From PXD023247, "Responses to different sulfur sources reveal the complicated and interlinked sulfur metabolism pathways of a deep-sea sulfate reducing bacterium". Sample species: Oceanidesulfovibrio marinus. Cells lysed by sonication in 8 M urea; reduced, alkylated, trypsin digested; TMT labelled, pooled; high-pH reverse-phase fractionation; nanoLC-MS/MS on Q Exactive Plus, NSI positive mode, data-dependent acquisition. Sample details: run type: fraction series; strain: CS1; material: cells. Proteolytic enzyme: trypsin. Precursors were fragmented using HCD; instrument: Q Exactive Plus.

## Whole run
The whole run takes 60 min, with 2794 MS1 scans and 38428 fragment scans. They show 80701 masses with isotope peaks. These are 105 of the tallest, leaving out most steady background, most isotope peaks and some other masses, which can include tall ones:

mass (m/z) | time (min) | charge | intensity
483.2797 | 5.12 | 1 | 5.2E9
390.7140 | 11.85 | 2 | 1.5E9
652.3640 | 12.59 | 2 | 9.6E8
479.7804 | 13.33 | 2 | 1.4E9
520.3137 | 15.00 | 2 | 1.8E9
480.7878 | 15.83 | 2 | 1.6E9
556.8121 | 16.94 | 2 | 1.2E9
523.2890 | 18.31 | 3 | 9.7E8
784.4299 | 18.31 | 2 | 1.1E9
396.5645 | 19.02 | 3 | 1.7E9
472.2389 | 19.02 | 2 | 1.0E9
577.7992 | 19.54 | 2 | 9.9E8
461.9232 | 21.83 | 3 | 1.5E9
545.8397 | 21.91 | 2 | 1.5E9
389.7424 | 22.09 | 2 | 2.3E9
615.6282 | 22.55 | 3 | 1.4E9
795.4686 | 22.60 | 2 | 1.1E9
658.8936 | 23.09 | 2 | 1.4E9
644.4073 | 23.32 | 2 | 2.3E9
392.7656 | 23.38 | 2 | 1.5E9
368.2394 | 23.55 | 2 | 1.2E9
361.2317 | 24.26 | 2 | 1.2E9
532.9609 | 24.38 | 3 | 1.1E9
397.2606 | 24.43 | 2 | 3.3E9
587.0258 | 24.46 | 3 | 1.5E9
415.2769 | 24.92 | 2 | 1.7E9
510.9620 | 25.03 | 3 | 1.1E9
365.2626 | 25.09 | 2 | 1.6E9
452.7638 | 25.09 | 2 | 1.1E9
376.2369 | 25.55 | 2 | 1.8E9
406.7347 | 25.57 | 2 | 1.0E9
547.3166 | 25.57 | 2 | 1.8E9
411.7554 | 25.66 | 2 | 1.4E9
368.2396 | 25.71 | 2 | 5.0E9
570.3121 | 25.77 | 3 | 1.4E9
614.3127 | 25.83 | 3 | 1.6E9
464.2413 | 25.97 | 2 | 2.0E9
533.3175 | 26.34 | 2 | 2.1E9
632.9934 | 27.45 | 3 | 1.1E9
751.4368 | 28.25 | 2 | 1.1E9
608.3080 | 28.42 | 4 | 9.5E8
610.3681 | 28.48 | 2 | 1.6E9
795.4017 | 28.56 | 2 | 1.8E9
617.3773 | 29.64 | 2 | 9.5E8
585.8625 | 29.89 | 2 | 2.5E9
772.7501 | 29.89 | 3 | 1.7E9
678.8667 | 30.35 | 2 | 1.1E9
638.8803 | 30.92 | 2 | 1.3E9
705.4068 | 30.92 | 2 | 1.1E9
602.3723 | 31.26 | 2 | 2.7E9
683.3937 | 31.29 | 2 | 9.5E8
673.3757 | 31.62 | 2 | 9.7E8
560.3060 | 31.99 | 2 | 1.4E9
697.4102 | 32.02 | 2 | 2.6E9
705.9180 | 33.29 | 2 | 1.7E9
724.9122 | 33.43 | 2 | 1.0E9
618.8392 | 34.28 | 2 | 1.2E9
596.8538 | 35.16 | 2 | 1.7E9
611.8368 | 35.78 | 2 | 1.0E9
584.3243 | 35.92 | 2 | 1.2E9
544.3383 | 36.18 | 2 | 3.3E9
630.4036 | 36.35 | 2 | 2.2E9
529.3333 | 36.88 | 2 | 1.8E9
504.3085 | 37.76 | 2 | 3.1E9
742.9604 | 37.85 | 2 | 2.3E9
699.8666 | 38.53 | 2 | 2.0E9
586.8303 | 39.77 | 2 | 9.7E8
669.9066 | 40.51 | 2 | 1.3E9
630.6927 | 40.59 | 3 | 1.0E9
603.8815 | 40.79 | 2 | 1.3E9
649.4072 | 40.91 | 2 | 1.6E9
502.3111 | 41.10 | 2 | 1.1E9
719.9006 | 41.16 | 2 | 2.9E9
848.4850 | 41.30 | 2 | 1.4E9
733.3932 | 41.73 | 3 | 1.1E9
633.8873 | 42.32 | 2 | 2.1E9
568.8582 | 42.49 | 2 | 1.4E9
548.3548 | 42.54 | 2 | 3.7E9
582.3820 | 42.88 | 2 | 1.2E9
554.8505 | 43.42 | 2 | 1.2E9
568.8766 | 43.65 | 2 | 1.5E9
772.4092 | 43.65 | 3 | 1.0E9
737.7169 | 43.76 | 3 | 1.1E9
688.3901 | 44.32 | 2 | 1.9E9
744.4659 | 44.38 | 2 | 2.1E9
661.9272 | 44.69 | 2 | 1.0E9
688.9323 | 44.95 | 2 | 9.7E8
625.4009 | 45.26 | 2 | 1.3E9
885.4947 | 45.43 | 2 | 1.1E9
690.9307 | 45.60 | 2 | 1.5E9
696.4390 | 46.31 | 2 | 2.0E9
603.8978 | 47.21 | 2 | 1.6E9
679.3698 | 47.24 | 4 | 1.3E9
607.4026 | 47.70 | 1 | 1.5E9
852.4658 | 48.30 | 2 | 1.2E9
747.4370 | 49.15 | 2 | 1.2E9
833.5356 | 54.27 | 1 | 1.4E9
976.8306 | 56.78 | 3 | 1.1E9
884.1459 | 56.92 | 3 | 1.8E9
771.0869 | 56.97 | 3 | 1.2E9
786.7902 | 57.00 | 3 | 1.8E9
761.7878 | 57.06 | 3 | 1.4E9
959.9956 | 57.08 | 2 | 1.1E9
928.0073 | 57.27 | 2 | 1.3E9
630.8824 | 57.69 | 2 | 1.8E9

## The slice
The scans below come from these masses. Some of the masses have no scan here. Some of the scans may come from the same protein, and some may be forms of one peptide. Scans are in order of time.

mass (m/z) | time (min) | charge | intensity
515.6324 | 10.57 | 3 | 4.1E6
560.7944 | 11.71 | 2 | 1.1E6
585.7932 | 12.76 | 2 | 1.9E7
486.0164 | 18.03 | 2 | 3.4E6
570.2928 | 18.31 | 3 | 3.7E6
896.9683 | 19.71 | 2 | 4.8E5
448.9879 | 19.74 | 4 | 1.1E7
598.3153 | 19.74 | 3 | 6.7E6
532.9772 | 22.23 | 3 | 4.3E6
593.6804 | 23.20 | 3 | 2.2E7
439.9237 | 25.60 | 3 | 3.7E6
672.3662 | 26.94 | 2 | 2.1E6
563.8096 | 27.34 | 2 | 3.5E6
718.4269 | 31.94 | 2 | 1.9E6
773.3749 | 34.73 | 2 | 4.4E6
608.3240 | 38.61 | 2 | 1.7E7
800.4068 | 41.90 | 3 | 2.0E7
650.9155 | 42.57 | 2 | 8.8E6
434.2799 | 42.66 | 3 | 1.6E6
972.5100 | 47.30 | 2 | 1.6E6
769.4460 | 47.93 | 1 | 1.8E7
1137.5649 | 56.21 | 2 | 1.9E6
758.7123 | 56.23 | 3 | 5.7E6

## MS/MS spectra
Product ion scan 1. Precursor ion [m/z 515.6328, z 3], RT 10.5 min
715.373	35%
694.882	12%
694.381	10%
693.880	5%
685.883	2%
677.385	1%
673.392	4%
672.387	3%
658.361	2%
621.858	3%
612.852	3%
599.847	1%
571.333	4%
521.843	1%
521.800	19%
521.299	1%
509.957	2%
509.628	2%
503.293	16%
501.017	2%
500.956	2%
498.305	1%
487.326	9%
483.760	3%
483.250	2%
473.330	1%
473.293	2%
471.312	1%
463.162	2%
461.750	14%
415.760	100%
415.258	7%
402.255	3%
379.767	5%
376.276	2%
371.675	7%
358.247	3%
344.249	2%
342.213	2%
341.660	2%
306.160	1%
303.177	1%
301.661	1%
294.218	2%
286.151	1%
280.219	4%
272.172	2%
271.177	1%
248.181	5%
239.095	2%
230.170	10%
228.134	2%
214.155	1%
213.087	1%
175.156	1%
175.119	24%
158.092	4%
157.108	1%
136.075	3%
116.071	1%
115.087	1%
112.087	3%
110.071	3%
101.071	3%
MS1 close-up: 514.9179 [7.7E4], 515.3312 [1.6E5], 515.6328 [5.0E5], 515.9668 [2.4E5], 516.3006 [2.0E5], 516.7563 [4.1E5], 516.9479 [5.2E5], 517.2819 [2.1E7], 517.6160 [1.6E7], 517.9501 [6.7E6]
Hits:
- (+229.16)-K(+229.16)QDPDVTQR (0.99)
Source protein: Iron-regulated protein (E8L03_09465, A0ABX6NEU6)
Assigned peaks: 101.071 [imm(Q)] | 112.087 [imm(R-NH3)] | 157.108 [y1-H2O] | 158.092 [y1-NH3] | 175.119 [y1] | 213.087 [int DP] | 230.170 [tag ion] | 286.151 [y2-NH3] | 294.218 [b1 2+] | 303.177 [y2] | 358.247 [b2 2+] | 415.760 [b3 2+] | 503.293 [y4] | 509.628 [precursor-H2O 3+] | 509.957 [precursor-NH3 3+] | 521.800 [b5 2+] | 571.333 [b6 2+] | 612.852 [b7-H2O 2+] | 621.858 [b7 2+] | 685.883 [b8 2+] | 715.373 [y6]

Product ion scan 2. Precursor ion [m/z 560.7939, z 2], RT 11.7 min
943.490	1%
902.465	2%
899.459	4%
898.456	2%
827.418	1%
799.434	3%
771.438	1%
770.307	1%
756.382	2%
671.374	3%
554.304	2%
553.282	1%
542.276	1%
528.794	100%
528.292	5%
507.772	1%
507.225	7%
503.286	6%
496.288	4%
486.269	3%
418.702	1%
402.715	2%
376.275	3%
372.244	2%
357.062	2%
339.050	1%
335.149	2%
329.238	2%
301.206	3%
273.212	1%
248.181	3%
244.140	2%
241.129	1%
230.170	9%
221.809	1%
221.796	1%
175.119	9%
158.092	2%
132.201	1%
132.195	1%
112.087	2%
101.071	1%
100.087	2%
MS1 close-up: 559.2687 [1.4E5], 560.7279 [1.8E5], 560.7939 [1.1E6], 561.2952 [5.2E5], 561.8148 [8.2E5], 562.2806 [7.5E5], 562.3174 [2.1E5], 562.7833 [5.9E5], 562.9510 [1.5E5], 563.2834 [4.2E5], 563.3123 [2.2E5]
Hits:
- (+229.16)-AAMPAQM(+15.99)R (0.90)
Source protein: Iron-regulated protein (E8L03_09465, A0ABX6NEU6)
Assigned peaks: 101.071 [imm(Q)] | 112.087 [imm(R-NH3)] | 158.092 [y1-NH3] | 175.119 [y1] | 230.170 [tag ion] | 273.212 [a1] | 301.206 [b1] | 372.244 [b2] | 503.286 [b3] | 528.794 [precursor-CH4SO 2+] | 554.304 [y5-CH4SO] | 671.374 [b5] | 756.382 [y7-CH4SO] | 771.438 [a6] | 799.434 [b6]

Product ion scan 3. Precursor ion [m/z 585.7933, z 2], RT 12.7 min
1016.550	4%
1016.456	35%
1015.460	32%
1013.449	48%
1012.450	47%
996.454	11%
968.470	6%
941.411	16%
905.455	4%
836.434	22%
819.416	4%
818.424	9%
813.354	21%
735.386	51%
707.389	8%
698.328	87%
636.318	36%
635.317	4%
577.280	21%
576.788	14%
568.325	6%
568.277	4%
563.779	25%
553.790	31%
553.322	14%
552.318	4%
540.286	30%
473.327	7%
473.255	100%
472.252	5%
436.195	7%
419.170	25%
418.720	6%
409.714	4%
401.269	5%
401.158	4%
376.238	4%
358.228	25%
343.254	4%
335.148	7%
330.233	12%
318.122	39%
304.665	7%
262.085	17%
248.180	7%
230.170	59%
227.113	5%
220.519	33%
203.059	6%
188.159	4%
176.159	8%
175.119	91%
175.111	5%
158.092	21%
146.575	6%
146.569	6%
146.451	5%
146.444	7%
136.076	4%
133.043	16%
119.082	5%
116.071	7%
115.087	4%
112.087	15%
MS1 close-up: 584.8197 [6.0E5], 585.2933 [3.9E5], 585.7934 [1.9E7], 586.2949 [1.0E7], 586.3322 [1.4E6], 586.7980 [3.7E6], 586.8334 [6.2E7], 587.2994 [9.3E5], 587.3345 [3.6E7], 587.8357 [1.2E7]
Hits:
- (+229.16)-QDYVTC(+57.02)R (0.99)
Source protein: Tetratricopeptide repeat protein (DQK91_19970, A0A6P1ZDE5)
Assigned peaks: 112.087 [imm(R-NH3)] | 133.043 [imm(C(cam))] | 136.076 [imm(Y)] | 158.092 [y1-NH3] | 175.119 [y1] | 230.170 [tag ion] | 262.085 [int TC(+57.02)] | 318.122 [y2-NH3] | 330.233 [a1] | 335.148 [y2] | 358.228 [b1] | 419.170 [y3-NH3] | 436.195 [y3] | 473.255 [b2] | 576.788 [precursor-H2O 2+] | 577.280 [precursor-NH3 2+] | 636.318 [b3] | 698.328 [y5] | 707.389 [a4] | 735.386 [b4] | 813.354 [y6] | 818.424 [b5-H2O] | 836.434 [b5] | 968.470 [a6] | 996.454 [b6]

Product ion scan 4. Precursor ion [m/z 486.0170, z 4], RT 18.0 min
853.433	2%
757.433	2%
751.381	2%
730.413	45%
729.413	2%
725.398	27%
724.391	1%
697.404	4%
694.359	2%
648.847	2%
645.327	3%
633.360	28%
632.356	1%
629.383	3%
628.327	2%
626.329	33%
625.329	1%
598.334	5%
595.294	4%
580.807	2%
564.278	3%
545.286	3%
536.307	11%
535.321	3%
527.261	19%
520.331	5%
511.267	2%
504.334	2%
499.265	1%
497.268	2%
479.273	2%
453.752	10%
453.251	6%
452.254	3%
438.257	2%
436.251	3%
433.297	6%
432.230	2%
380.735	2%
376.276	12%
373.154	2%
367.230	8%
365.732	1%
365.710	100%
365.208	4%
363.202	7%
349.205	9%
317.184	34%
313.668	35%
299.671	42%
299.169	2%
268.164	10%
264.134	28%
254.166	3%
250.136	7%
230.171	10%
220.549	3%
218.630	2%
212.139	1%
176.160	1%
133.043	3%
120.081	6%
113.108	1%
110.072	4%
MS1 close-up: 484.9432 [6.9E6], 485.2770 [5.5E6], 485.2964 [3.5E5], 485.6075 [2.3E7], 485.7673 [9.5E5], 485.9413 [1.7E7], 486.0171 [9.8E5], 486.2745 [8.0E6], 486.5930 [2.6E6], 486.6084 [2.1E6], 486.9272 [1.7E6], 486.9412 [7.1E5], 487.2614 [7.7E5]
Hits:
- (+229.16)-ITGAHGHGEAEFQK(+229.16) isolated at M+1 (0.70)
Source protein: Iron-regulated protein (E8L03_09465, A0ABX6NEU6), if the peptide is right
Assigned peaks: 110.072 [imm(H)] | 120.081 [imm(F)] | 230.171 [tag ion] | 376.276 [y1] | 452.254 [b7 2+] | 504.334 [y2] | 545.286 [b9 2+] | 580.807 [b10 2+] | 645.327 [b11 2+]

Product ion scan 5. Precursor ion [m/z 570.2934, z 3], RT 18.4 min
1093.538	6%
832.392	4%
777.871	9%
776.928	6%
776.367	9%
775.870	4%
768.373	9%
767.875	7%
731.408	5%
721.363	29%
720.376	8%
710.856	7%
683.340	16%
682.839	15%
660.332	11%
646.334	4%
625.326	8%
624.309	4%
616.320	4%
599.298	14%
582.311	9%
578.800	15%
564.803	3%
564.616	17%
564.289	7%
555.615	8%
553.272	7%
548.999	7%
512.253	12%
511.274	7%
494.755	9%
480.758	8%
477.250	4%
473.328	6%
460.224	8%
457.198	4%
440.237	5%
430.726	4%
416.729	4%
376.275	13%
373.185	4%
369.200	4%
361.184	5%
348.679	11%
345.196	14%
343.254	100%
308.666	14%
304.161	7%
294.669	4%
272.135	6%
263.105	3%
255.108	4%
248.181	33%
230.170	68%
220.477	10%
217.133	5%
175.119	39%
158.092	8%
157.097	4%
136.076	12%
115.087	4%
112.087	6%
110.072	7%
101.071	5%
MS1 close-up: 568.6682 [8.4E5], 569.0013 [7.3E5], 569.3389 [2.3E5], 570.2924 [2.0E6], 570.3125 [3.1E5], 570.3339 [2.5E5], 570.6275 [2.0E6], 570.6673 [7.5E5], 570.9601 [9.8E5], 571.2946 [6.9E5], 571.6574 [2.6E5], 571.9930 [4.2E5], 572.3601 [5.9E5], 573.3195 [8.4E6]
Hits:
- (+229.16)-DDRPFQPAYTNR (0.99)
Source protein: DUF4129 domain-containing protein (E8L03_00240, A0ABX6NB27)
Assigned peaks: 101.071 [imm(Q)] | 112.087 [imm(R-NH3)] | 136.076 [imm(Y)] | 158.092 [y1-NH3] | 175.119 [y1] | 230.170 [tag ion] | 272.135 [y2-NH3] | 308.666 [b3 2+] | 345.196 [b1] | 348.679 [b4-NH3 2+] | 361.184 [y6 2+] | 373.185 [y3-NH3] | 430.726 [b5 2+] | 460.224 [b2] | 494.755 [b6 2+] | 553.272 [y4] | 564.289 [precursor-H2O 3+] | 564.616 [precursor-NH3 3+] | 578.800 [b8 2+] | 599.298 [b3-NH3] | 616.320 [b3] | 624.309 [y5] | 625.326 [y10 2+] | 660.332 [b9 2+] | 682.839 [y11 2+] | 683.340 [y11 2+ iso1] | 710.856 [b10 2+] | 721.363 [y6] | 767.875 [b11 2+] | 768.373 [b11 2+ iso1] | 832.392 [y7-NH3] | 1093.538 [y9]

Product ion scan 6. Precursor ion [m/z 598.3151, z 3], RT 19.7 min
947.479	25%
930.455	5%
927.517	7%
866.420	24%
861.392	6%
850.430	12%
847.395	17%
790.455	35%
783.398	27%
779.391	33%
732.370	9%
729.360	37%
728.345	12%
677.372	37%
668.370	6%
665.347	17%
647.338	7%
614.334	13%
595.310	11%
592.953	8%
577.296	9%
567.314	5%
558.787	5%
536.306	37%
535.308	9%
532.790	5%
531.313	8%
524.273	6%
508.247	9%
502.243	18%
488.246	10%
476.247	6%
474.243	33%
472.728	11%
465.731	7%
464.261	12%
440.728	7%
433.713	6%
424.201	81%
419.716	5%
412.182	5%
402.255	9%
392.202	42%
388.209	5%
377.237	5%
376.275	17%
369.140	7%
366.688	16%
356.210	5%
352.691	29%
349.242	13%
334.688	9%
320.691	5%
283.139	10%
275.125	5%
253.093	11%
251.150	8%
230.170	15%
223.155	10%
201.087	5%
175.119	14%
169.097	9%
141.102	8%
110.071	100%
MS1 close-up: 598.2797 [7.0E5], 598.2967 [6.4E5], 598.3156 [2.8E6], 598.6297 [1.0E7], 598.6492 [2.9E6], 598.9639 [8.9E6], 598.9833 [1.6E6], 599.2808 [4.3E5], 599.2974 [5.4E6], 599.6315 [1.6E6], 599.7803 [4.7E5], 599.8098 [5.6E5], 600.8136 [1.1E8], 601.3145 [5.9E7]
Hits:
- (+229.16)-ATPDDHHIVFNAAR (0.99)
Source protein: Tetratricopeptide repeat protein (DQK91_19970, A0A6P1ZDE5)
Assigned peaks: 110.071 [imm(H)] | 175.119 [y1] | 230.170 [tag ion] | 388.209 [int HHI] | 402.255 [b2] | 433.713 [b6 2+] | 464.261 [y8 2+] | 502.243 [b7 2+] | 524.273 [y9-NH3 2+] | 532.790 [y9 2+] | 558.787 [b8 2+] | 614.334 [b4] | 677.372 [y6] | 729.360 [b5] | 790.455 [y7] | 866.420 [b6] | 927.517 [y8]
Likely co-fragmented peptide: (+229.16)-FM(+15.99)AHDPANEC(+57.02)K(+229.16)/3 at m/z 598.63, with 376.275 [y1] | 536.306 [y2] | 595.310 [b3] | 665.347 [y3] | 732.370 [b4] | 779.391 [y4] | 847.395 [b5] | 850.430 [y5] | 947.479 [y6]

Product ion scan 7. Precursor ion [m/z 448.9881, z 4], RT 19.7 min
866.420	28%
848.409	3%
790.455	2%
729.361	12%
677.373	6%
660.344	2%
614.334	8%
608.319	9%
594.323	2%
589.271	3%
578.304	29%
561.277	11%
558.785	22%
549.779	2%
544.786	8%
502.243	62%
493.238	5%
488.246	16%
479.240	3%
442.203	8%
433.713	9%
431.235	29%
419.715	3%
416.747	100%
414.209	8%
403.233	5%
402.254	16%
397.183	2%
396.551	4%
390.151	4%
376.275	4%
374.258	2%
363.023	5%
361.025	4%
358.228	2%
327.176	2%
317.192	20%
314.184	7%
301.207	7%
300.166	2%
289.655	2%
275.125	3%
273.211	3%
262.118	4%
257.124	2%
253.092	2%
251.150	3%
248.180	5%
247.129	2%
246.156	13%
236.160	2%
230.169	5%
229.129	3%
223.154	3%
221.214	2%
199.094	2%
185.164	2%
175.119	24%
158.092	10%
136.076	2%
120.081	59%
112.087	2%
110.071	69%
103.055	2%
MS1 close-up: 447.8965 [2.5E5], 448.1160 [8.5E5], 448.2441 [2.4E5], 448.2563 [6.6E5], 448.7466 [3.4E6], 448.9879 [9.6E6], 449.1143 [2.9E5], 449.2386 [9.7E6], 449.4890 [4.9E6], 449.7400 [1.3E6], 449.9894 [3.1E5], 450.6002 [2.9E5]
The same neutral mass as scan 6, at another charge and at about the same time. Recurring here: that scan's b5, b6, b6 2+, b7 2+, b8 2+, y1, y6 and y7.
Hits:
- (+229.16)-ATPDDHHIVFNAAR (0.99)
Source protein: Tetratricopeptide repeat protein (DQK91_19970, A0A6P1ZDE5)
Assigned peaks: 110.071 [imm(H)] | 112.087 [imm(R-NH3)] | 120.081 [imm(F)] | 158.092 [y1-NH3] | 175.119 [y1] | 223.154 [int HI-CO] | 229.129 [y2-NH3] | 230.169 [tag ion] | 246.156 [y2] | 247.129 [int HH-CO] | 251.150 [int HI] | 253.092 [int DH] | 257.124 [int NAA] | 262.118 [int FN] | 273.211 [a1] | 275.125 [int HH] | 289.655 [y5 2+] | 300.166 [y3-NH3] | 301.207 [b1] | 317.192 [y3] | 374.258 [a2] | 390.151 [int DHH] | 402.254 [b2] | 414.209 [y4-NH3] | 431.235 [y4] | 433.713 [b6 2+] | 493.238 [b7-H2O 2+] | 502.243 [b7 2+] | 549.779 [b8-H2O 2+] | 558.785 [b8 2+] | 561.277 [y5-NH3] | 578.304 [y5] | 608.319 [b9 2+] | 614.334 [b4] | 660.344 [y6-NH3] | 677.373 [y6] | 729.361 [b5] | 790.455 [y7] | 848.409 [b6-H2O] | 866.420 [b6]

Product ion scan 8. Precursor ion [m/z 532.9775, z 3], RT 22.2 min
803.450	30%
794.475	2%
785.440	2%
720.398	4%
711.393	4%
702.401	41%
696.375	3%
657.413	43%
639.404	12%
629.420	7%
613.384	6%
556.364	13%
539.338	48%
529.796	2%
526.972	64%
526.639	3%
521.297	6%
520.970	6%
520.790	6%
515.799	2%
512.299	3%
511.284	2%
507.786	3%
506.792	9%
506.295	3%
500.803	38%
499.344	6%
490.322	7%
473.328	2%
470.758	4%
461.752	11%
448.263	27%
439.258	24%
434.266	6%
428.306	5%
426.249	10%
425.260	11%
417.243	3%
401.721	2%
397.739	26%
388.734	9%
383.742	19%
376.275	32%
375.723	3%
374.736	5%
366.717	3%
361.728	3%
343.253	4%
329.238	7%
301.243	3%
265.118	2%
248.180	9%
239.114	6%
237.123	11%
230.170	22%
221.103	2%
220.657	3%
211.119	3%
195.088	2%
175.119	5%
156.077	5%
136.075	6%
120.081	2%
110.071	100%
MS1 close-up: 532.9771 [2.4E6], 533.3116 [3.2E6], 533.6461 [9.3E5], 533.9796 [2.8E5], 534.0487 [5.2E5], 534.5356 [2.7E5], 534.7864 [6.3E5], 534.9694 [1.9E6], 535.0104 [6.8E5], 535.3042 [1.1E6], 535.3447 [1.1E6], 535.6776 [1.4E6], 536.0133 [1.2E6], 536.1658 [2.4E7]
Hits:
- (+229.16)-VVAGTHTYYK(+229.16) (0.99)
Source protein: succinate dehydrogenase (E8L03_11955, A0ABX6NIT3)
Assigned peaks: 110.071 [imm(H)] | 136.075 [imm(Y)] | 211.119 [int TH-CO] | 221.103 [int TH-H2O] | 230.170 [tag ion] | 237.123 [int TY-CO] | 239.114 [int TH] | 265.118 [int TY] | 301.243 [a1] | 329.238 [b1] | 376.275 [y1] | 388.734 [b6-H2O 2+] | 397.739 [b6 2+] | 428.306 [b2] | 439.258 [b7-H2O 2+] | 448.263 [b7 2+] | 461.752 [y5-H2O 2+] | 470.758 [y5 2+] | 499.344 [b3] | 520.790 [b8-H2O 2+] | 526.972 [precursor-H2O 3+] | 529.796 [b8 2+] | 539.338 [y2] | 556.364 [b4] | 629.420 [a5] | 639.404 [b5-H2O] | 657.413 [b5] | 702.401 [y3] | 785.440 [y4-H2O] | 794.475 [b6] | 803.450 [y4]

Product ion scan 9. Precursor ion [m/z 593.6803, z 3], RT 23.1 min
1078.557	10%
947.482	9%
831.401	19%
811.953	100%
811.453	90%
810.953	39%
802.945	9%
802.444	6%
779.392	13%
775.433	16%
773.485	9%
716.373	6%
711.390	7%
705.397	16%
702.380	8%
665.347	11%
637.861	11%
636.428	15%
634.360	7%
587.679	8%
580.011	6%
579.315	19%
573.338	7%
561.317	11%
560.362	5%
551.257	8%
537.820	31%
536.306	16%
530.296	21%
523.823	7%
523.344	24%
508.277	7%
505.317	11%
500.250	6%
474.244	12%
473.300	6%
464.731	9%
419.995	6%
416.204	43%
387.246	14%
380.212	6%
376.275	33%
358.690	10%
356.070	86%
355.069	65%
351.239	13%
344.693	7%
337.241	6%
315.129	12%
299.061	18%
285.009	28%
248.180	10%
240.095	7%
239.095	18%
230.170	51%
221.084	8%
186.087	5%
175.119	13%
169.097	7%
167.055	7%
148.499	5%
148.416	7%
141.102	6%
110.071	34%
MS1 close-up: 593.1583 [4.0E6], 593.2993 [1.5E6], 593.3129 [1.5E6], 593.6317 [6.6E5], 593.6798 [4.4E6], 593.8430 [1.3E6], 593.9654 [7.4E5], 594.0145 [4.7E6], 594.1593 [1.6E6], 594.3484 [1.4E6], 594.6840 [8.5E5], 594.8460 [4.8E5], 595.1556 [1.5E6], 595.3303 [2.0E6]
Hits:
- (+229.16)-GGK(+229.16)PFEAEEK(+229.16) (0.90)
Source protein: succinate dehydrogenase (E8L03_11955, A0ABX6NIT3)
Assigned peaks: 230.170 [tag ion] | 351.239 [b3 2+] | 376.275 [y1] | 473.300 [b5 2+] | 505.317 [y2] | 537.820 [b6 2+] | 573.338 [b7 2+] | 587.679 [precursor-H2O 3+] | 634.360 [y3] | 637.861 [b8 2+] | 702.380 [b9 2+] | 705.397 [y4] | 1078.557 [y7]
Likely co-fragmented peptide: (+229.16)-FMAHDPANEC(+57.02)K(+229.16)/3 at m/z 593.30, with 508.277 [b2] | 536.306 [y2] | 579.315 [b3] | 665.347 [y3] | 716.373 [b4] | 779.392 [y4] | 831.401 [b5] | 947.482 [y6]

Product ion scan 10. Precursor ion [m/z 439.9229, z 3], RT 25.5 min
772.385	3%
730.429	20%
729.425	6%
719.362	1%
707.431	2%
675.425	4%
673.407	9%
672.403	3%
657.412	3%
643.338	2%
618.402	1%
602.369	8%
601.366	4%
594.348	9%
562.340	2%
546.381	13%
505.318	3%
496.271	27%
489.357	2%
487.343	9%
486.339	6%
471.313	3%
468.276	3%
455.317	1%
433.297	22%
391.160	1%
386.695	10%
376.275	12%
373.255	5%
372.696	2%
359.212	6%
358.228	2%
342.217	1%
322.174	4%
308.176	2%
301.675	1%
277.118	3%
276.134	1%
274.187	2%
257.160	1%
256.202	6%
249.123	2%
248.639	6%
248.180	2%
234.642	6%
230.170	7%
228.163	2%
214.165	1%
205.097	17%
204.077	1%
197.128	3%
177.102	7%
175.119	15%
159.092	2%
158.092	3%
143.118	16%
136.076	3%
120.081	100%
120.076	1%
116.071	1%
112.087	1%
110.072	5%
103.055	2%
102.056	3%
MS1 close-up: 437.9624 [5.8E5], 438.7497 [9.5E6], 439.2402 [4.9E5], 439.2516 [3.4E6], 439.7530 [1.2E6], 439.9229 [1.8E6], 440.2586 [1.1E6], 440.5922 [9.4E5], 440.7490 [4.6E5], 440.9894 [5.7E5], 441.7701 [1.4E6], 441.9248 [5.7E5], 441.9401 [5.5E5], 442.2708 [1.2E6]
Hits:
- (+229.16)-EHFELGK(+229.16) (0.99)
Source protein: DUF4129 domain-containing protein (E8L03_00240, A0ABX6NB27)
Assigned peaks: 102.056 [imm(E)] | 110.072 [imm(H)] | 120.081 [imm(F)] | 230.170 [tag ion] | 248.639 [b2 2+] | 249.123 [int FE-CO] | 277.118 [int FE] | 322.174 [b3 2+] | 359.212 [b1] | 376.275 [y1] | 386.695 [b4 2+] | 433.297 [y2] | 468.276 [a2] | 496.271 [b2] | 546.381 [y3] | 643.338 [b3] | 657.412 [y4-H2O] | 675.425 [y4] | 772.385 [b4]

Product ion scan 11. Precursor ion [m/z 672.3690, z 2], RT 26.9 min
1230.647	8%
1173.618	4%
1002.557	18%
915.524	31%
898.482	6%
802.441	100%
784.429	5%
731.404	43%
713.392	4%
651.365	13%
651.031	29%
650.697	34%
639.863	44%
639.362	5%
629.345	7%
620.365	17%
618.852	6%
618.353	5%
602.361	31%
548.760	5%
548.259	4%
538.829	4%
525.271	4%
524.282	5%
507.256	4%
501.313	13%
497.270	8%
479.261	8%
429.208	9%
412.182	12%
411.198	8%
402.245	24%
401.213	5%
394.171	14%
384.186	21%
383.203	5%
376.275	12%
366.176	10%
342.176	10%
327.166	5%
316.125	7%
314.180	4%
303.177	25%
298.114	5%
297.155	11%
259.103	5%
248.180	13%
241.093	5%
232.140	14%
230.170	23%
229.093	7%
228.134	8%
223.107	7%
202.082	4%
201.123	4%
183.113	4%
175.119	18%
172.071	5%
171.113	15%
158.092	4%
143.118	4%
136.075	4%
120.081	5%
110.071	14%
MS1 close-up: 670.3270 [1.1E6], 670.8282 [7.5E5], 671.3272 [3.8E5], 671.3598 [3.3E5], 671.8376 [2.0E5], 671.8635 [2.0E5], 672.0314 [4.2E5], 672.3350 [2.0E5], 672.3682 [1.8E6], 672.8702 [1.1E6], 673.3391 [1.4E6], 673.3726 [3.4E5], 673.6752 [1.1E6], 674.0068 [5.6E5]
Hits:
- LGGNSLAETVVAGR (0.99)
Source protein: succinate dehydrogenase (E8L03_11955, A0ABX6NIT3)
Assigned peaks: 143.118 [a2] | 158.092 [y1-NH3] | 171.113 [b2] | 172.071 [int GN] | 175.119 [y1] | 183.113 [int SL-H2O] | 201.123 [int SL] | 202.082 [int NS] | 228.134 [b3] | 229.093 [int GGN] | 232.140 [y2] | 241.093 [int GNS-H2O] | 259.103 [int GNS] | 303.177 [y3] | 314.180 [a4] | 316.125 [int GGNS] | 342.176 [b4] | 401.213 [a5] | 402.245 [y4] | 411.198 [b5-H2O] | 412.182 [b5-NH3] | 429.208 [b5] | 501.313 [y5] | 524.282 [b6-H2O] | 525.271 [b6-NH3] | 602.361 [y6] | 713.392 [y7-H2O] | 731.404 [y7] | 784.429 [y8-H2O] | 802.441 [y8] | 915.524 [y9] | 1002.557 [y10] | 1173.618 [y12] | 1230.647 [y13]

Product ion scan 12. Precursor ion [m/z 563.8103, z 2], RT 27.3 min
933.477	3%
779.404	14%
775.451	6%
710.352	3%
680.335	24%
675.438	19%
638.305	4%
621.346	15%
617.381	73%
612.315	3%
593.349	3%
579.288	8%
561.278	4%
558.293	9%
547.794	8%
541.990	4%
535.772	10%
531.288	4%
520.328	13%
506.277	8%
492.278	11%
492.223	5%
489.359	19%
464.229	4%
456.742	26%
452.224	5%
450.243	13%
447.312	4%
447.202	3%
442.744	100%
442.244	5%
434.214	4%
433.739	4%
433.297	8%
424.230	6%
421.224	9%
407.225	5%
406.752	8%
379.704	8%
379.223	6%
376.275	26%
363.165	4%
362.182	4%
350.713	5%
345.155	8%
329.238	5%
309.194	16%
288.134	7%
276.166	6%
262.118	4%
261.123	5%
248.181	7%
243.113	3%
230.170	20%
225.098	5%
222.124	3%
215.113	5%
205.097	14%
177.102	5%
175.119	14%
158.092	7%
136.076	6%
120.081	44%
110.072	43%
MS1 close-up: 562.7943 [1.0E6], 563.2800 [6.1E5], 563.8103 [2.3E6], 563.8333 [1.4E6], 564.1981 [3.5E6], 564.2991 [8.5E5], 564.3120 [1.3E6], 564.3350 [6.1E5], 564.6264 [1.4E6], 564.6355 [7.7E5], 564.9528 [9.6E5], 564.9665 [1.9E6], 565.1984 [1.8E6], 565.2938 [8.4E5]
Hits:
- FGFGTPSGK(+229.16) (0.99)
Source protein: Molybdopterin oxidoreductase (E8L03_03125, A0ABX6NBL4)
Assigned peaks: 120.081 [imm(F)] | 177.102 [a2] | 205.097 [b2] | 230.170 [tag ion] | 262.118 [int GFG] | 309.194 [y4 2+] | 350.713 [y5-H2O 2+] | 363.165 [int GFGT] | 376.275 [y1] | 379.223 [y6-H2O 2+] | 433.297 [y2] | 492.223 [b5-H2O] | 520.328 [y3] | 617.381 [y4] | 775.451 [y6]

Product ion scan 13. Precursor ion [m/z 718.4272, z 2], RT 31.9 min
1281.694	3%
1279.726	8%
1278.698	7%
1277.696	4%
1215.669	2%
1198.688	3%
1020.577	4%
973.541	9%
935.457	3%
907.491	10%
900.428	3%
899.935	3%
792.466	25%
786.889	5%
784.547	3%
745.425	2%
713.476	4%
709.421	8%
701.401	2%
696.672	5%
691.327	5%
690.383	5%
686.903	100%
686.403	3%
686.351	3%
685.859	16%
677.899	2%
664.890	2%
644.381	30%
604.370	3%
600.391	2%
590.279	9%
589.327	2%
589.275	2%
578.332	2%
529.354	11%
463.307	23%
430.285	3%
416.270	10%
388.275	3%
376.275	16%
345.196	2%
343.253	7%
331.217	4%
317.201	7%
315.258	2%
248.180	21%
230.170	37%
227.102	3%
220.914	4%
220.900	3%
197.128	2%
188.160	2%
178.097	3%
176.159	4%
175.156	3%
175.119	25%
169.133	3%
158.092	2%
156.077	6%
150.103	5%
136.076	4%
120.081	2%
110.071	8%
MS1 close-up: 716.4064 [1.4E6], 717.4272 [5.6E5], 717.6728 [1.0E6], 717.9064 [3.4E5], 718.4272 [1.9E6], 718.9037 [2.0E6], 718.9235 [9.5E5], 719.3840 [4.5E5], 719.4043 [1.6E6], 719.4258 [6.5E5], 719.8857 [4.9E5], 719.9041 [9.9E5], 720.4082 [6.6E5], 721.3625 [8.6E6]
Hits:
- (+229.16)-SVLN(+0.98)TLDSK(+229.16) (0.99)
Source protein: succinate dehydrogenase (E8L03_11955, A0ABX6NIT3)
Assigned peaks: 230.170 [tag ion] | 317.201 [b1] | 376.275 [y1] | 388.275 [a2] | 416.270 [b2] | 463.307 [y2] | 529.354 [b3] | 578.332 [y3] | 644.381 [b4] | 709.421 [precursor-H2O 2+] | 745.425 [b5] | 792.466 [y5] | 907.491 [y6] | 973.541 [b7] | 1020.577 [y7]

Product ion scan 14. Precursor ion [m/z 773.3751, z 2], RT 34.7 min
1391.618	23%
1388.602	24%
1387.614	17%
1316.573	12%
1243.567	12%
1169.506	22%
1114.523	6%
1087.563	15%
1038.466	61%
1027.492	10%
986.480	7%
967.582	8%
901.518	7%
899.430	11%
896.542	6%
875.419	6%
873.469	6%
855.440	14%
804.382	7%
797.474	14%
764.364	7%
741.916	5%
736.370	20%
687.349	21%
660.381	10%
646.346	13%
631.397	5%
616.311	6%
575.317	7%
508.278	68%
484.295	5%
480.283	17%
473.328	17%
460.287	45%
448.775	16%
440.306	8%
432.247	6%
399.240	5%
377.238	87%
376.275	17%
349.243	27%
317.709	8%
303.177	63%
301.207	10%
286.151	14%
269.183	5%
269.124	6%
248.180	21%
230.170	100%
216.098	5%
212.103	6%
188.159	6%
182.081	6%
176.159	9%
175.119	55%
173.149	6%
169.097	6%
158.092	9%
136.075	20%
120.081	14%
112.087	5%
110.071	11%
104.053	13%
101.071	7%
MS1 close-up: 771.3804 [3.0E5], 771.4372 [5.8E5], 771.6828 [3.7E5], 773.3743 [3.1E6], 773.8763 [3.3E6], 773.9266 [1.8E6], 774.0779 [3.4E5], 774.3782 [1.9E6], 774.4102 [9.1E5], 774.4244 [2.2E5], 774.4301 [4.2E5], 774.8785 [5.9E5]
Hits:
- (+229.16)-FMPMYQSEQR (0.99)
Source protein: Molybdopterin oxidoreductase (E8L03_03125, A0ABX6NBL4)
Assigned peaks: 101.071 [imm(Q)] | 104.053 [imm(M)] | 112.087 [imm(R-NH3)] | 120.081 [imm(F)] | 136.075 [imm(Y)] | 158.092 [y1-NH3] | 175.119 [y1] | 216.098 [int QS] | 230.170 [tag ion] | 286.151 [y2-NH3] | 303.177 [y2] | 349.243 [a1] | 377.238 [b1] | 480.283 [a2] | 508.278 [b2] | 736.370 [b4] | 764.364 [precursor-H2O 2+] | 899.430 [b5] | 1027.492 [b6] | 1038.466 [y8] | 1114.523 [b7] | 1169.506 [y9] | 1243.567 [b8]

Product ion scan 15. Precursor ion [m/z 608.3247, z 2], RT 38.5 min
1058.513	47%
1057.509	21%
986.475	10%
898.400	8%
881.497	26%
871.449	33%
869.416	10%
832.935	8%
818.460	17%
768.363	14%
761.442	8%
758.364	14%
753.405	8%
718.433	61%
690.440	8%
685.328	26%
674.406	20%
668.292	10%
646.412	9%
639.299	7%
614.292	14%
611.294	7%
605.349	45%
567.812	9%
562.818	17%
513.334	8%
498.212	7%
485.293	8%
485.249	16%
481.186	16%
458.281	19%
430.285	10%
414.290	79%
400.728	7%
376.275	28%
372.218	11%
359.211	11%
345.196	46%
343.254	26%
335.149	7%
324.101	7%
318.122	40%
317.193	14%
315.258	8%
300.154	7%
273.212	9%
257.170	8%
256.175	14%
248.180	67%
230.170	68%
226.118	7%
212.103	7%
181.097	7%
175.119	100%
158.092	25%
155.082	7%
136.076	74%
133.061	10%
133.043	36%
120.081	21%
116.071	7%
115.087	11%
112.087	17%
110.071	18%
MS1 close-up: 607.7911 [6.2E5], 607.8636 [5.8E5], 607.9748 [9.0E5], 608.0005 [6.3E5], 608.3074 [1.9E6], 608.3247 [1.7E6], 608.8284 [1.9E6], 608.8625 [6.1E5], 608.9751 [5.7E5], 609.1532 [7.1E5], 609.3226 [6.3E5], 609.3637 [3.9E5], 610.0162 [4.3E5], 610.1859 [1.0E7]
Hits:
- (+229.16)-DIFLYC(+57.02)R (0.99)
Source protein: Iron-regulated protein (E8L03_09465, A0ABX6NEU6)
Assigned peaks: 112.087 [imm(R-NH3)] | 120.081 [imm(F)] | 133.043 [imm(C(cam))] | 136.076 [imm(Y)] | 158.092 [y1-NH3] | 175.119 [y1] | 230.170 [tag ion] | 318.122 [y2-NH3] | 324.101 [int YC(+57.02)] | 335.149 [y2] | 345.196 [b1] | 430.285 [a2] | 458.281 [b2] | 481.186 [y3-NH3] | 498.212 [y3] | 605.349 [b3] | 611.294 [y4] | 690.440 [a4] | 718.433 [b4] | 758.364 [y5] | 871.449 [y6] | 881.497 [b5]

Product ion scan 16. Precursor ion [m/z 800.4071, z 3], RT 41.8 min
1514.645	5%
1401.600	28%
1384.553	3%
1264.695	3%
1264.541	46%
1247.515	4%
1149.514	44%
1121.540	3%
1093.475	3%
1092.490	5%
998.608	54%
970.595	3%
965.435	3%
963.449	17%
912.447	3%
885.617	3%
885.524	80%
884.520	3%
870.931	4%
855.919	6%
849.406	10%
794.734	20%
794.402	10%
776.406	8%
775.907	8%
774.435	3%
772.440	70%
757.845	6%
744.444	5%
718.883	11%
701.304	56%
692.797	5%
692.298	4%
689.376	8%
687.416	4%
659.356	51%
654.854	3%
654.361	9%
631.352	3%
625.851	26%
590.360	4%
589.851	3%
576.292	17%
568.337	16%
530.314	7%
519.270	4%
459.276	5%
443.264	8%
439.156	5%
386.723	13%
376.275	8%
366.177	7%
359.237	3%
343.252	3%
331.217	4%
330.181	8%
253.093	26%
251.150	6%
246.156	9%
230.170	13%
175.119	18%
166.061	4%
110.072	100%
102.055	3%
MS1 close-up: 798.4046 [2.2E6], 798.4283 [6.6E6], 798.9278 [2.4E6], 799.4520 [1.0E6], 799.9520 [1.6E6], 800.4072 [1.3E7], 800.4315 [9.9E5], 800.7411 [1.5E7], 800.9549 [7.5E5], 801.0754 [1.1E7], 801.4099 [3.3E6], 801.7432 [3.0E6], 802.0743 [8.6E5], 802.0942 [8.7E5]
Hits:
- (+229.16)-TQAEILIHDGENC(+57.02)LGC(+57.02)IAR (0.99)
Source protein: succinate dehydrogenase (E8L03_11955, A0ABX6NIT3)
Assigned peaks: 102.055 [imm(E)] | 110.072 [imm(H)] | 175.119 [y1] | 230.170 [tag ion] | 246.156 [y2] | 251.150 [int IH] | 253.093 [int HD] | 331.217 [b1] | 359.237 [y3] | 366.177 [int IHD] | 439.156 [int HDGE] | 459.276 [b2] | 519.270 [y4] | 530.314 [b3] | 568.337 [b8 2+] | 576.292 [y5] | 625.851 [b9 2+] | 654.361 [b10 2+] | 659.356 [b4] | 689.376 [y6] | 692.298 [y12-H2O 2+] | 692.797 [y12-NH3 2+] | 701.304 [y12 2+] | 718.883 [b11 2+] | 744.444 [a5] | 757.845 [y13 2+] | 772.440 [b5] | 775.907 [b12 2+] | 776.406 [b12 2+ iso1] | 794.402 [precursor-H2O 3+] | 794.734 [precursor-NH3 3+] | 849.406 [y7] | 855.919 [b13 2+] | 870.931 [y15 2+] | 885.524 [b6] | 963.449 [y8] | 998.608 [b7] | 1092.490 [y9] | 1149.514 [y10] | 1247.515 [y11-NH3] | 1264.541 [y11] | 1401.600 [y12]

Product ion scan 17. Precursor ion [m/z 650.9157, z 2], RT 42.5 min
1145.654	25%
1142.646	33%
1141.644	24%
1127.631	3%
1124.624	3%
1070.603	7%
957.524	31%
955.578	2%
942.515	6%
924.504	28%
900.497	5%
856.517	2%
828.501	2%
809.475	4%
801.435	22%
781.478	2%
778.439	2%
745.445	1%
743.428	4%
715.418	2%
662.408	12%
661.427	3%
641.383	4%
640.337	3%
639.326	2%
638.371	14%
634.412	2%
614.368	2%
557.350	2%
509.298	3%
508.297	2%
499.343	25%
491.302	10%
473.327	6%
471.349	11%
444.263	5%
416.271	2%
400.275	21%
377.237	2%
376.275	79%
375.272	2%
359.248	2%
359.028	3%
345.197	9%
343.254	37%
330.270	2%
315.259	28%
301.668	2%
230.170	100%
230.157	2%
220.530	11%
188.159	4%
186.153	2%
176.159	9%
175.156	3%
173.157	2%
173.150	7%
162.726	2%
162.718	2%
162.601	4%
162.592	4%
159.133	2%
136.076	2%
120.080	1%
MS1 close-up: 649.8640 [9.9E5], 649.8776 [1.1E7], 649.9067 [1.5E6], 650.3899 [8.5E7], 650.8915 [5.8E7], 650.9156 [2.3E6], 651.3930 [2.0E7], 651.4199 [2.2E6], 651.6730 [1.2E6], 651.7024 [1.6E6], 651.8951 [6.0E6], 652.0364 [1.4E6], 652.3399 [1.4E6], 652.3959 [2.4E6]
Hits:
- (+229.16)-DVASLLPK(+229.16) (0.95)
Source protein: S-adenosylmethionine:tRNA ribosyltransferase-isomerase (queA, A0A6P1ZJU4)
Assigned peaks: 230.170 [tag ion] | 345.197 [b1] | 359.248 [y1-NH3] | 376.275 [y1] | 416.271 [a2] | 444.263 [b2] | 473.327 [y2] | 715.418 [b5] | 828.501 [b6]
Likely co-fragmented peptide: (+229.16)-IGVYFDK(+229.16)/2 at m/z 650.39, with 400.275 [b2] | 491.302 [y2] | 499.343 [b3] | 638.371 [y3] | 662.408 [b4] | 801.435 [y4] | 809.475 [b5] | 900.497 [y5] | 924.504 [b6] | 957.524 [y6]

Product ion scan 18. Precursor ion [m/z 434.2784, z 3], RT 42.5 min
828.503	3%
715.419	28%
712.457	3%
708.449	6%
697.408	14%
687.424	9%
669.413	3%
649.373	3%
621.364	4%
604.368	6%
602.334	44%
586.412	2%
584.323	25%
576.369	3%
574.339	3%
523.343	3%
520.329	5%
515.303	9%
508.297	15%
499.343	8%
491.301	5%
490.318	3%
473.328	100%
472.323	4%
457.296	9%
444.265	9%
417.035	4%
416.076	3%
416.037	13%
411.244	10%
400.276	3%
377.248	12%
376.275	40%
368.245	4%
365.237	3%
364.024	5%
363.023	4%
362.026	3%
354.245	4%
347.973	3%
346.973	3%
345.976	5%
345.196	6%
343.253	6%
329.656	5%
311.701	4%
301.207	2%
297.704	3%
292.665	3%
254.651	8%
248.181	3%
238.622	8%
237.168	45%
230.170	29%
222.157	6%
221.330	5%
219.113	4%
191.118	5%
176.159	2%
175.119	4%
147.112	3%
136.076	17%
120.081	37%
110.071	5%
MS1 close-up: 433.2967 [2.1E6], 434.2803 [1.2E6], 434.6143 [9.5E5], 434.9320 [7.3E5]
Same neutral mass as scan 17, in a different charge state and at about the same time. Shared peaks include that scan's b1, b2, b5, b6, y1 and y2.
Hits:
- (+229.16)-DVASLLPK(+229.16) (0.99)
Source protein: S-adenosylmethionine:tRNA ribosyltransferase-isomerase (queA, A0A6P1ZJU4)
Assigned peaks: 230.170 [tag ion] | 237.168 [y2 2+] | 345.196 [b1] | 376.275 [y1] | 444.265 [b2] | 473.328 [y2] | 515.303 [b3] | 574.339 [a4] | 584.323 [b4-H2O] | 586.412 [y3] | 602.334 [b4] | 687.424 [a5] | 697.408 [b5-H2O] | 715.419 [b5] | 828.503 [b6]

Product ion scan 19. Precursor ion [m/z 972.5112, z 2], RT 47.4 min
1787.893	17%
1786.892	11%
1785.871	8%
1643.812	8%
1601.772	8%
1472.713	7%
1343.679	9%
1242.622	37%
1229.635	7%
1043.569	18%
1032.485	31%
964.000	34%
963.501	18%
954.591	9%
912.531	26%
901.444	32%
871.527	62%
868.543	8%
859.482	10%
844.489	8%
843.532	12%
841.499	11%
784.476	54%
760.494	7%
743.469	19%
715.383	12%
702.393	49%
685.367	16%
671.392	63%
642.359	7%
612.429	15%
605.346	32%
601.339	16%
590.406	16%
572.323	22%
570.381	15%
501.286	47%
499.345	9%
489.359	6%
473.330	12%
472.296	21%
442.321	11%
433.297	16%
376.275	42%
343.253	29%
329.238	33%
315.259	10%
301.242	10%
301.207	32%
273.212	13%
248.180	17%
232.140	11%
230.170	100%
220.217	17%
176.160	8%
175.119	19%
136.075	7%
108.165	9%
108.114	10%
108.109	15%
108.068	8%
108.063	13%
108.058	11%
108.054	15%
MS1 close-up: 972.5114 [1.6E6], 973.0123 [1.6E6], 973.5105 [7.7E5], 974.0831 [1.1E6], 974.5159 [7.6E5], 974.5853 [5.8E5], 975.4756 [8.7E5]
Hits:
- (+229.16)-LEENGEMPLPPYLGR (0.99)
Source protein: S-adenosylmethionine:tRNA ribosyltransferase-isomerase (queA, A0A6P1ZJU4)
Assigned peaks: 136.075 [imm(Y)] | 175.119 [y1] | 230.170 [tag ion] | 232.140 [y2] | 315.259 [a1] | 343.253 [b1] | 472.296 [b2] | 601.339 [b3] | 605.346 [y5] | 685.367 [y6-NH3] | 702.393 [y6] | 715.383 [b4] | 901.444 [b6] | 912.531 [y8] | 963.501 [precursor-H2O 2+] | 964.000 [precursor-NH3 2+] | 1032.485 [b7] | 1043.569 [y9] | 1229.635 [y11] | 1242.622 [b9] | 1343.679 [y12] | 1472.713 [y13] | 1601.772 [y14]

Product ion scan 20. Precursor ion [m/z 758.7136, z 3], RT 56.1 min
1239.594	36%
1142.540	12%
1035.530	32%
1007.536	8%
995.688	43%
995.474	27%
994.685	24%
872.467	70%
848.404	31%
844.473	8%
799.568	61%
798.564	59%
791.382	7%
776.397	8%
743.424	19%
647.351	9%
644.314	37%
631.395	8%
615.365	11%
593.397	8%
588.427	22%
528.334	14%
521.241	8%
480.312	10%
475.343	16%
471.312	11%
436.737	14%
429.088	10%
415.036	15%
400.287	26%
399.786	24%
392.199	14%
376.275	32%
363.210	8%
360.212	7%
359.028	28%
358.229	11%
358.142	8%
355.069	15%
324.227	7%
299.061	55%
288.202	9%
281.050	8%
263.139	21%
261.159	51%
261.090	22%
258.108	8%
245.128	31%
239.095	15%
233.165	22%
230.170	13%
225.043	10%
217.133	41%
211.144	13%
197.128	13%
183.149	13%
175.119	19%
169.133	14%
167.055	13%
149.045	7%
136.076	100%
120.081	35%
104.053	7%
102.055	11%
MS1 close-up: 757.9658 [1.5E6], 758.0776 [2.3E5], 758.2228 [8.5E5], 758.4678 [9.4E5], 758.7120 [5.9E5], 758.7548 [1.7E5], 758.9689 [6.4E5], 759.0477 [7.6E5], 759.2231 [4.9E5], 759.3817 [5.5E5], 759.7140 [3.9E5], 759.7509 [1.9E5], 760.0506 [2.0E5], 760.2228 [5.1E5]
Hits:
- (+229.16)-QLGSQEYPFFGFPGWER (0.99)
Source protein: Molybdopterin oxidoreductase (E8L03_03125, A0ABX6NBL4)
Assigned peaks: 102.055 [imm(E)] | 120.081 [imm(F)] | 136.076 [imm(Y)] | 175.119 [y1] | 230.170 [tag ion] | 358.229 [b1] | 392.199 [int PFF] | 471.312 [b2] | 528.334 [b3] | 615.365 [b4] | 644.314 [y5] | 743.424 [b5] | 791.382 [y6] | 844.473 [a6] | 848.404 [y7] | 872.467 [b6] | 995.474 [y8] | 1007.536 [a7] | 1035.530 [b7] | 1142.540 [y9] | 1239.594 [y10]

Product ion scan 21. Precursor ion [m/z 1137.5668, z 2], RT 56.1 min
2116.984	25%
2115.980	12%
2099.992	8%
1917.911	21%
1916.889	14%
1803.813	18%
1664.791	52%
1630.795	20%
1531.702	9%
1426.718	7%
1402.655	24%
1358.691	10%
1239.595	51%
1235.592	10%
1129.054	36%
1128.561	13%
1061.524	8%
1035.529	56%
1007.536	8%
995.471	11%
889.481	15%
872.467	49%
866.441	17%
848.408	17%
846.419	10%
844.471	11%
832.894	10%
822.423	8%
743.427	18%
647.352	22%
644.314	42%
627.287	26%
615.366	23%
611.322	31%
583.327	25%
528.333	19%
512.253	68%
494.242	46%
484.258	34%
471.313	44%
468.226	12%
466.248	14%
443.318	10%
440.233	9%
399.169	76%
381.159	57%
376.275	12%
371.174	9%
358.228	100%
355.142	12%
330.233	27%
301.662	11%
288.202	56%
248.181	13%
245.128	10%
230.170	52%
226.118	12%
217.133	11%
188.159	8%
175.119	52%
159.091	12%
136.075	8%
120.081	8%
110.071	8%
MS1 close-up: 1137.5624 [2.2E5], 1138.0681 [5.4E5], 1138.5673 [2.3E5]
The same neutral mass as scan 20, in a different charge state and at about the same time. Recurring here: that scan's b5, b6, b7, y1, y5, y7, y8 and y10.
Hits:
- (+229.16)-QLGSQEYPFFGFPGWER (0.99)
Source protein: Molybdopterin oxidoreductase (E8L03_03125, A0ABX6NBL4)
Assigned peaks: 120.081 [imm(F)] | 136.075 [imm(Y)] | 159.091 [imm(W)] | 175.119 [y1] | 217.133 [int PF-CO] | 230.170 [tag ion] | 245.128 [int PF] | 330.233 [a1] | 358.228 [b1] | 443.318 [a2] | 471.313 [b2] | 528.333 [b3] | 615.366 [b4] | 627.287 [y5-NH3] | 644.314 [y5] | 743.427 [b5] | 844.471 [a6] | 848.408 [y7] | 872.467 [b6] | 995.471 [y8] | 1007.536 [a7] | 1035.529 [b7] | 1128.561 [precursor-H2O 2+] | 1129.054 [precursor-NH3 2+] | 1239.595 [y10] | 1402.655 [y11] | 1426.718 [b10] | 1531.702 [y12] | 1630.795 [b12] | 1803.813 [y15] | 1916.889 [y16] | 2099.992 [b16]

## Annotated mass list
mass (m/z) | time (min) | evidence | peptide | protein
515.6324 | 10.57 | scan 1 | (+229.16)-K(+229.16)QDPDVTQR | Iron-regulated protein (A0ABX6NEU6)
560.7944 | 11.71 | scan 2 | (+229.16)-AAMPAQM(+15.99)R | Iron-regulated protein (A0ABX6NEU6)
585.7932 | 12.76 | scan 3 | (+229.16)-QDYVTC(+57.02)R | Tetratricopeptide repeat protein (A0A6P1ZDE5)
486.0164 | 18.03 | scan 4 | (+229.16)-ITGAHGHGEAEFQK(+229.16) isolated at M+1 (uncertain) | Iron-regulated protein (A0ABX6NEU6), if the peptide is right
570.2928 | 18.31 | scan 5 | (+229.16)-DDRPFQPAYTNR | DUF4129 domain-containing protein (A0ABX6NB27)
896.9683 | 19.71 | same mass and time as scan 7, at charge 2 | (+229.16)-ATPDDHHIVFNAAR | Tetratricopeptide repeat protein (A0A6P1ZDE5)
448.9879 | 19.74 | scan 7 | (+229.16)-ATPDDHHIVFNAAR | Tetratricopeptide repeat protein (A0A6P1ZDE5)
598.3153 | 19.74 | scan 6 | (+229.16)-ATPDDHHIVFNAAR | Tetratricopeptide repeat protein (A0A6P1ZDE5)
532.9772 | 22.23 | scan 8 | (+229.16)-VVAGTHTYYK(+229.16) | succinate dehydrogenase (A0ABX6NIT3)
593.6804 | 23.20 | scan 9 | (+229.16)-GGK(+229.16)PFEAEEK(+229.16) | succinate dehydrogenase (A0ABX6NIT3)
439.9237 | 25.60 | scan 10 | (+229.16)-EHFELGK(+229.16) | DUF4129 domain-containing protein (A0ABX6NB27)
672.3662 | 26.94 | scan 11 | LGGNSLAETVVAGR | succinate dehydrogenase (A0ABX6NIT3)
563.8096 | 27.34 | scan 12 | FGFGTPSGK(+229.16) | Molybdopterin oxidoreductase (A0ABX6NBL4)
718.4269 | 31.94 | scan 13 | (+229.16)-SVLN(+0.98)TLDSK(+229.16) | succinate dehydrogenase (A0ABX6NIT3)
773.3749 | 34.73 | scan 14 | (+229.16)-FMPMYQSEQR | Molybdopterin oxidoreductase (A0ABX6NBL4)
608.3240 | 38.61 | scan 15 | (+229.16)-DIFLYC(+57.02)R | Iron-regulated protein (A0ABX6NEU6)
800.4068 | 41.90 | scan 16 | (+229.16)-TQAEILIHDGENC(+57.02)LGC(+57.02)IAR | succinate dehydrogenase (A0ABX6NIT3)
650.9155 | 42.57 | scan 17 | (+229.16)-DVASLLPK(+229.16) | queA
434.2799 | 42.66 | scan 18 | (+229.16)-DVASLLPK(+229.16) | queA
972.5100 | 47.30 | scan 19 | (+229.16)-LEENGEMPLPPYLGR | queA
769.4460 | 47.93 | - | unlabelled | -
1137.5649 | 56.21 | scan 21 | (+229.16)-QLGSQEYPFFGFPGWER | Molybdopterin oxidoreductase (A0ABX6NBL4)
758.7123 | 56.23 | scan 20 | (+229.16)-QLGSQEYPFFGFPGWER | Molybdopterin oxidoreductase (A0ABX6NBL4)

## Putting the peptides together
- Scans 1, 2 and 15: 3 peptides of Iron-regulated protein (E8L03_09465, A0ABX6NEU6). These scans cover residues 131-137 and 243-259 of its 286 residues. Scan 4 may belong here too.
- Scans 3, 6 and 7: 2 peptides of Tetratricopeptide repeat protein (DQK91_19970, A0A6P1ZDE5). These scans cover residues 177-190 and 196-202 of its 342 residues.
- Scans 5 and 10: 2 peptides of DUF4129 domain-containing protein (E8L03_00240, A0ABX6NB27). These scans cover residues 23-29 and 153-164 of its 234 residues.
- Scans 8, 9, 11, 13 and 16: 5 peptides of succinate dehydrogenase (E8L03_11955, A0ABX6NIT3). These scans cover residues 110-129, 159-167, 179-197 and 406-419 of its 629 residues.
- Scans 12, 14, 20 and 21: 3 peptides of Molybdopterin oxidoreductase (E8L03_03125, A0ABX6NBL4). These scans cover residues 353-369, 550-558 and 604-613 of its 732 residues.
- Scans 17, 18 and 19: 2 peptides of S-adenosylmethionine:tRNA ribosyltransferase-isomerase (queA, A0A6P1ZJU4). These scans cover residues 48-55 and 155-169 of its 358 residues.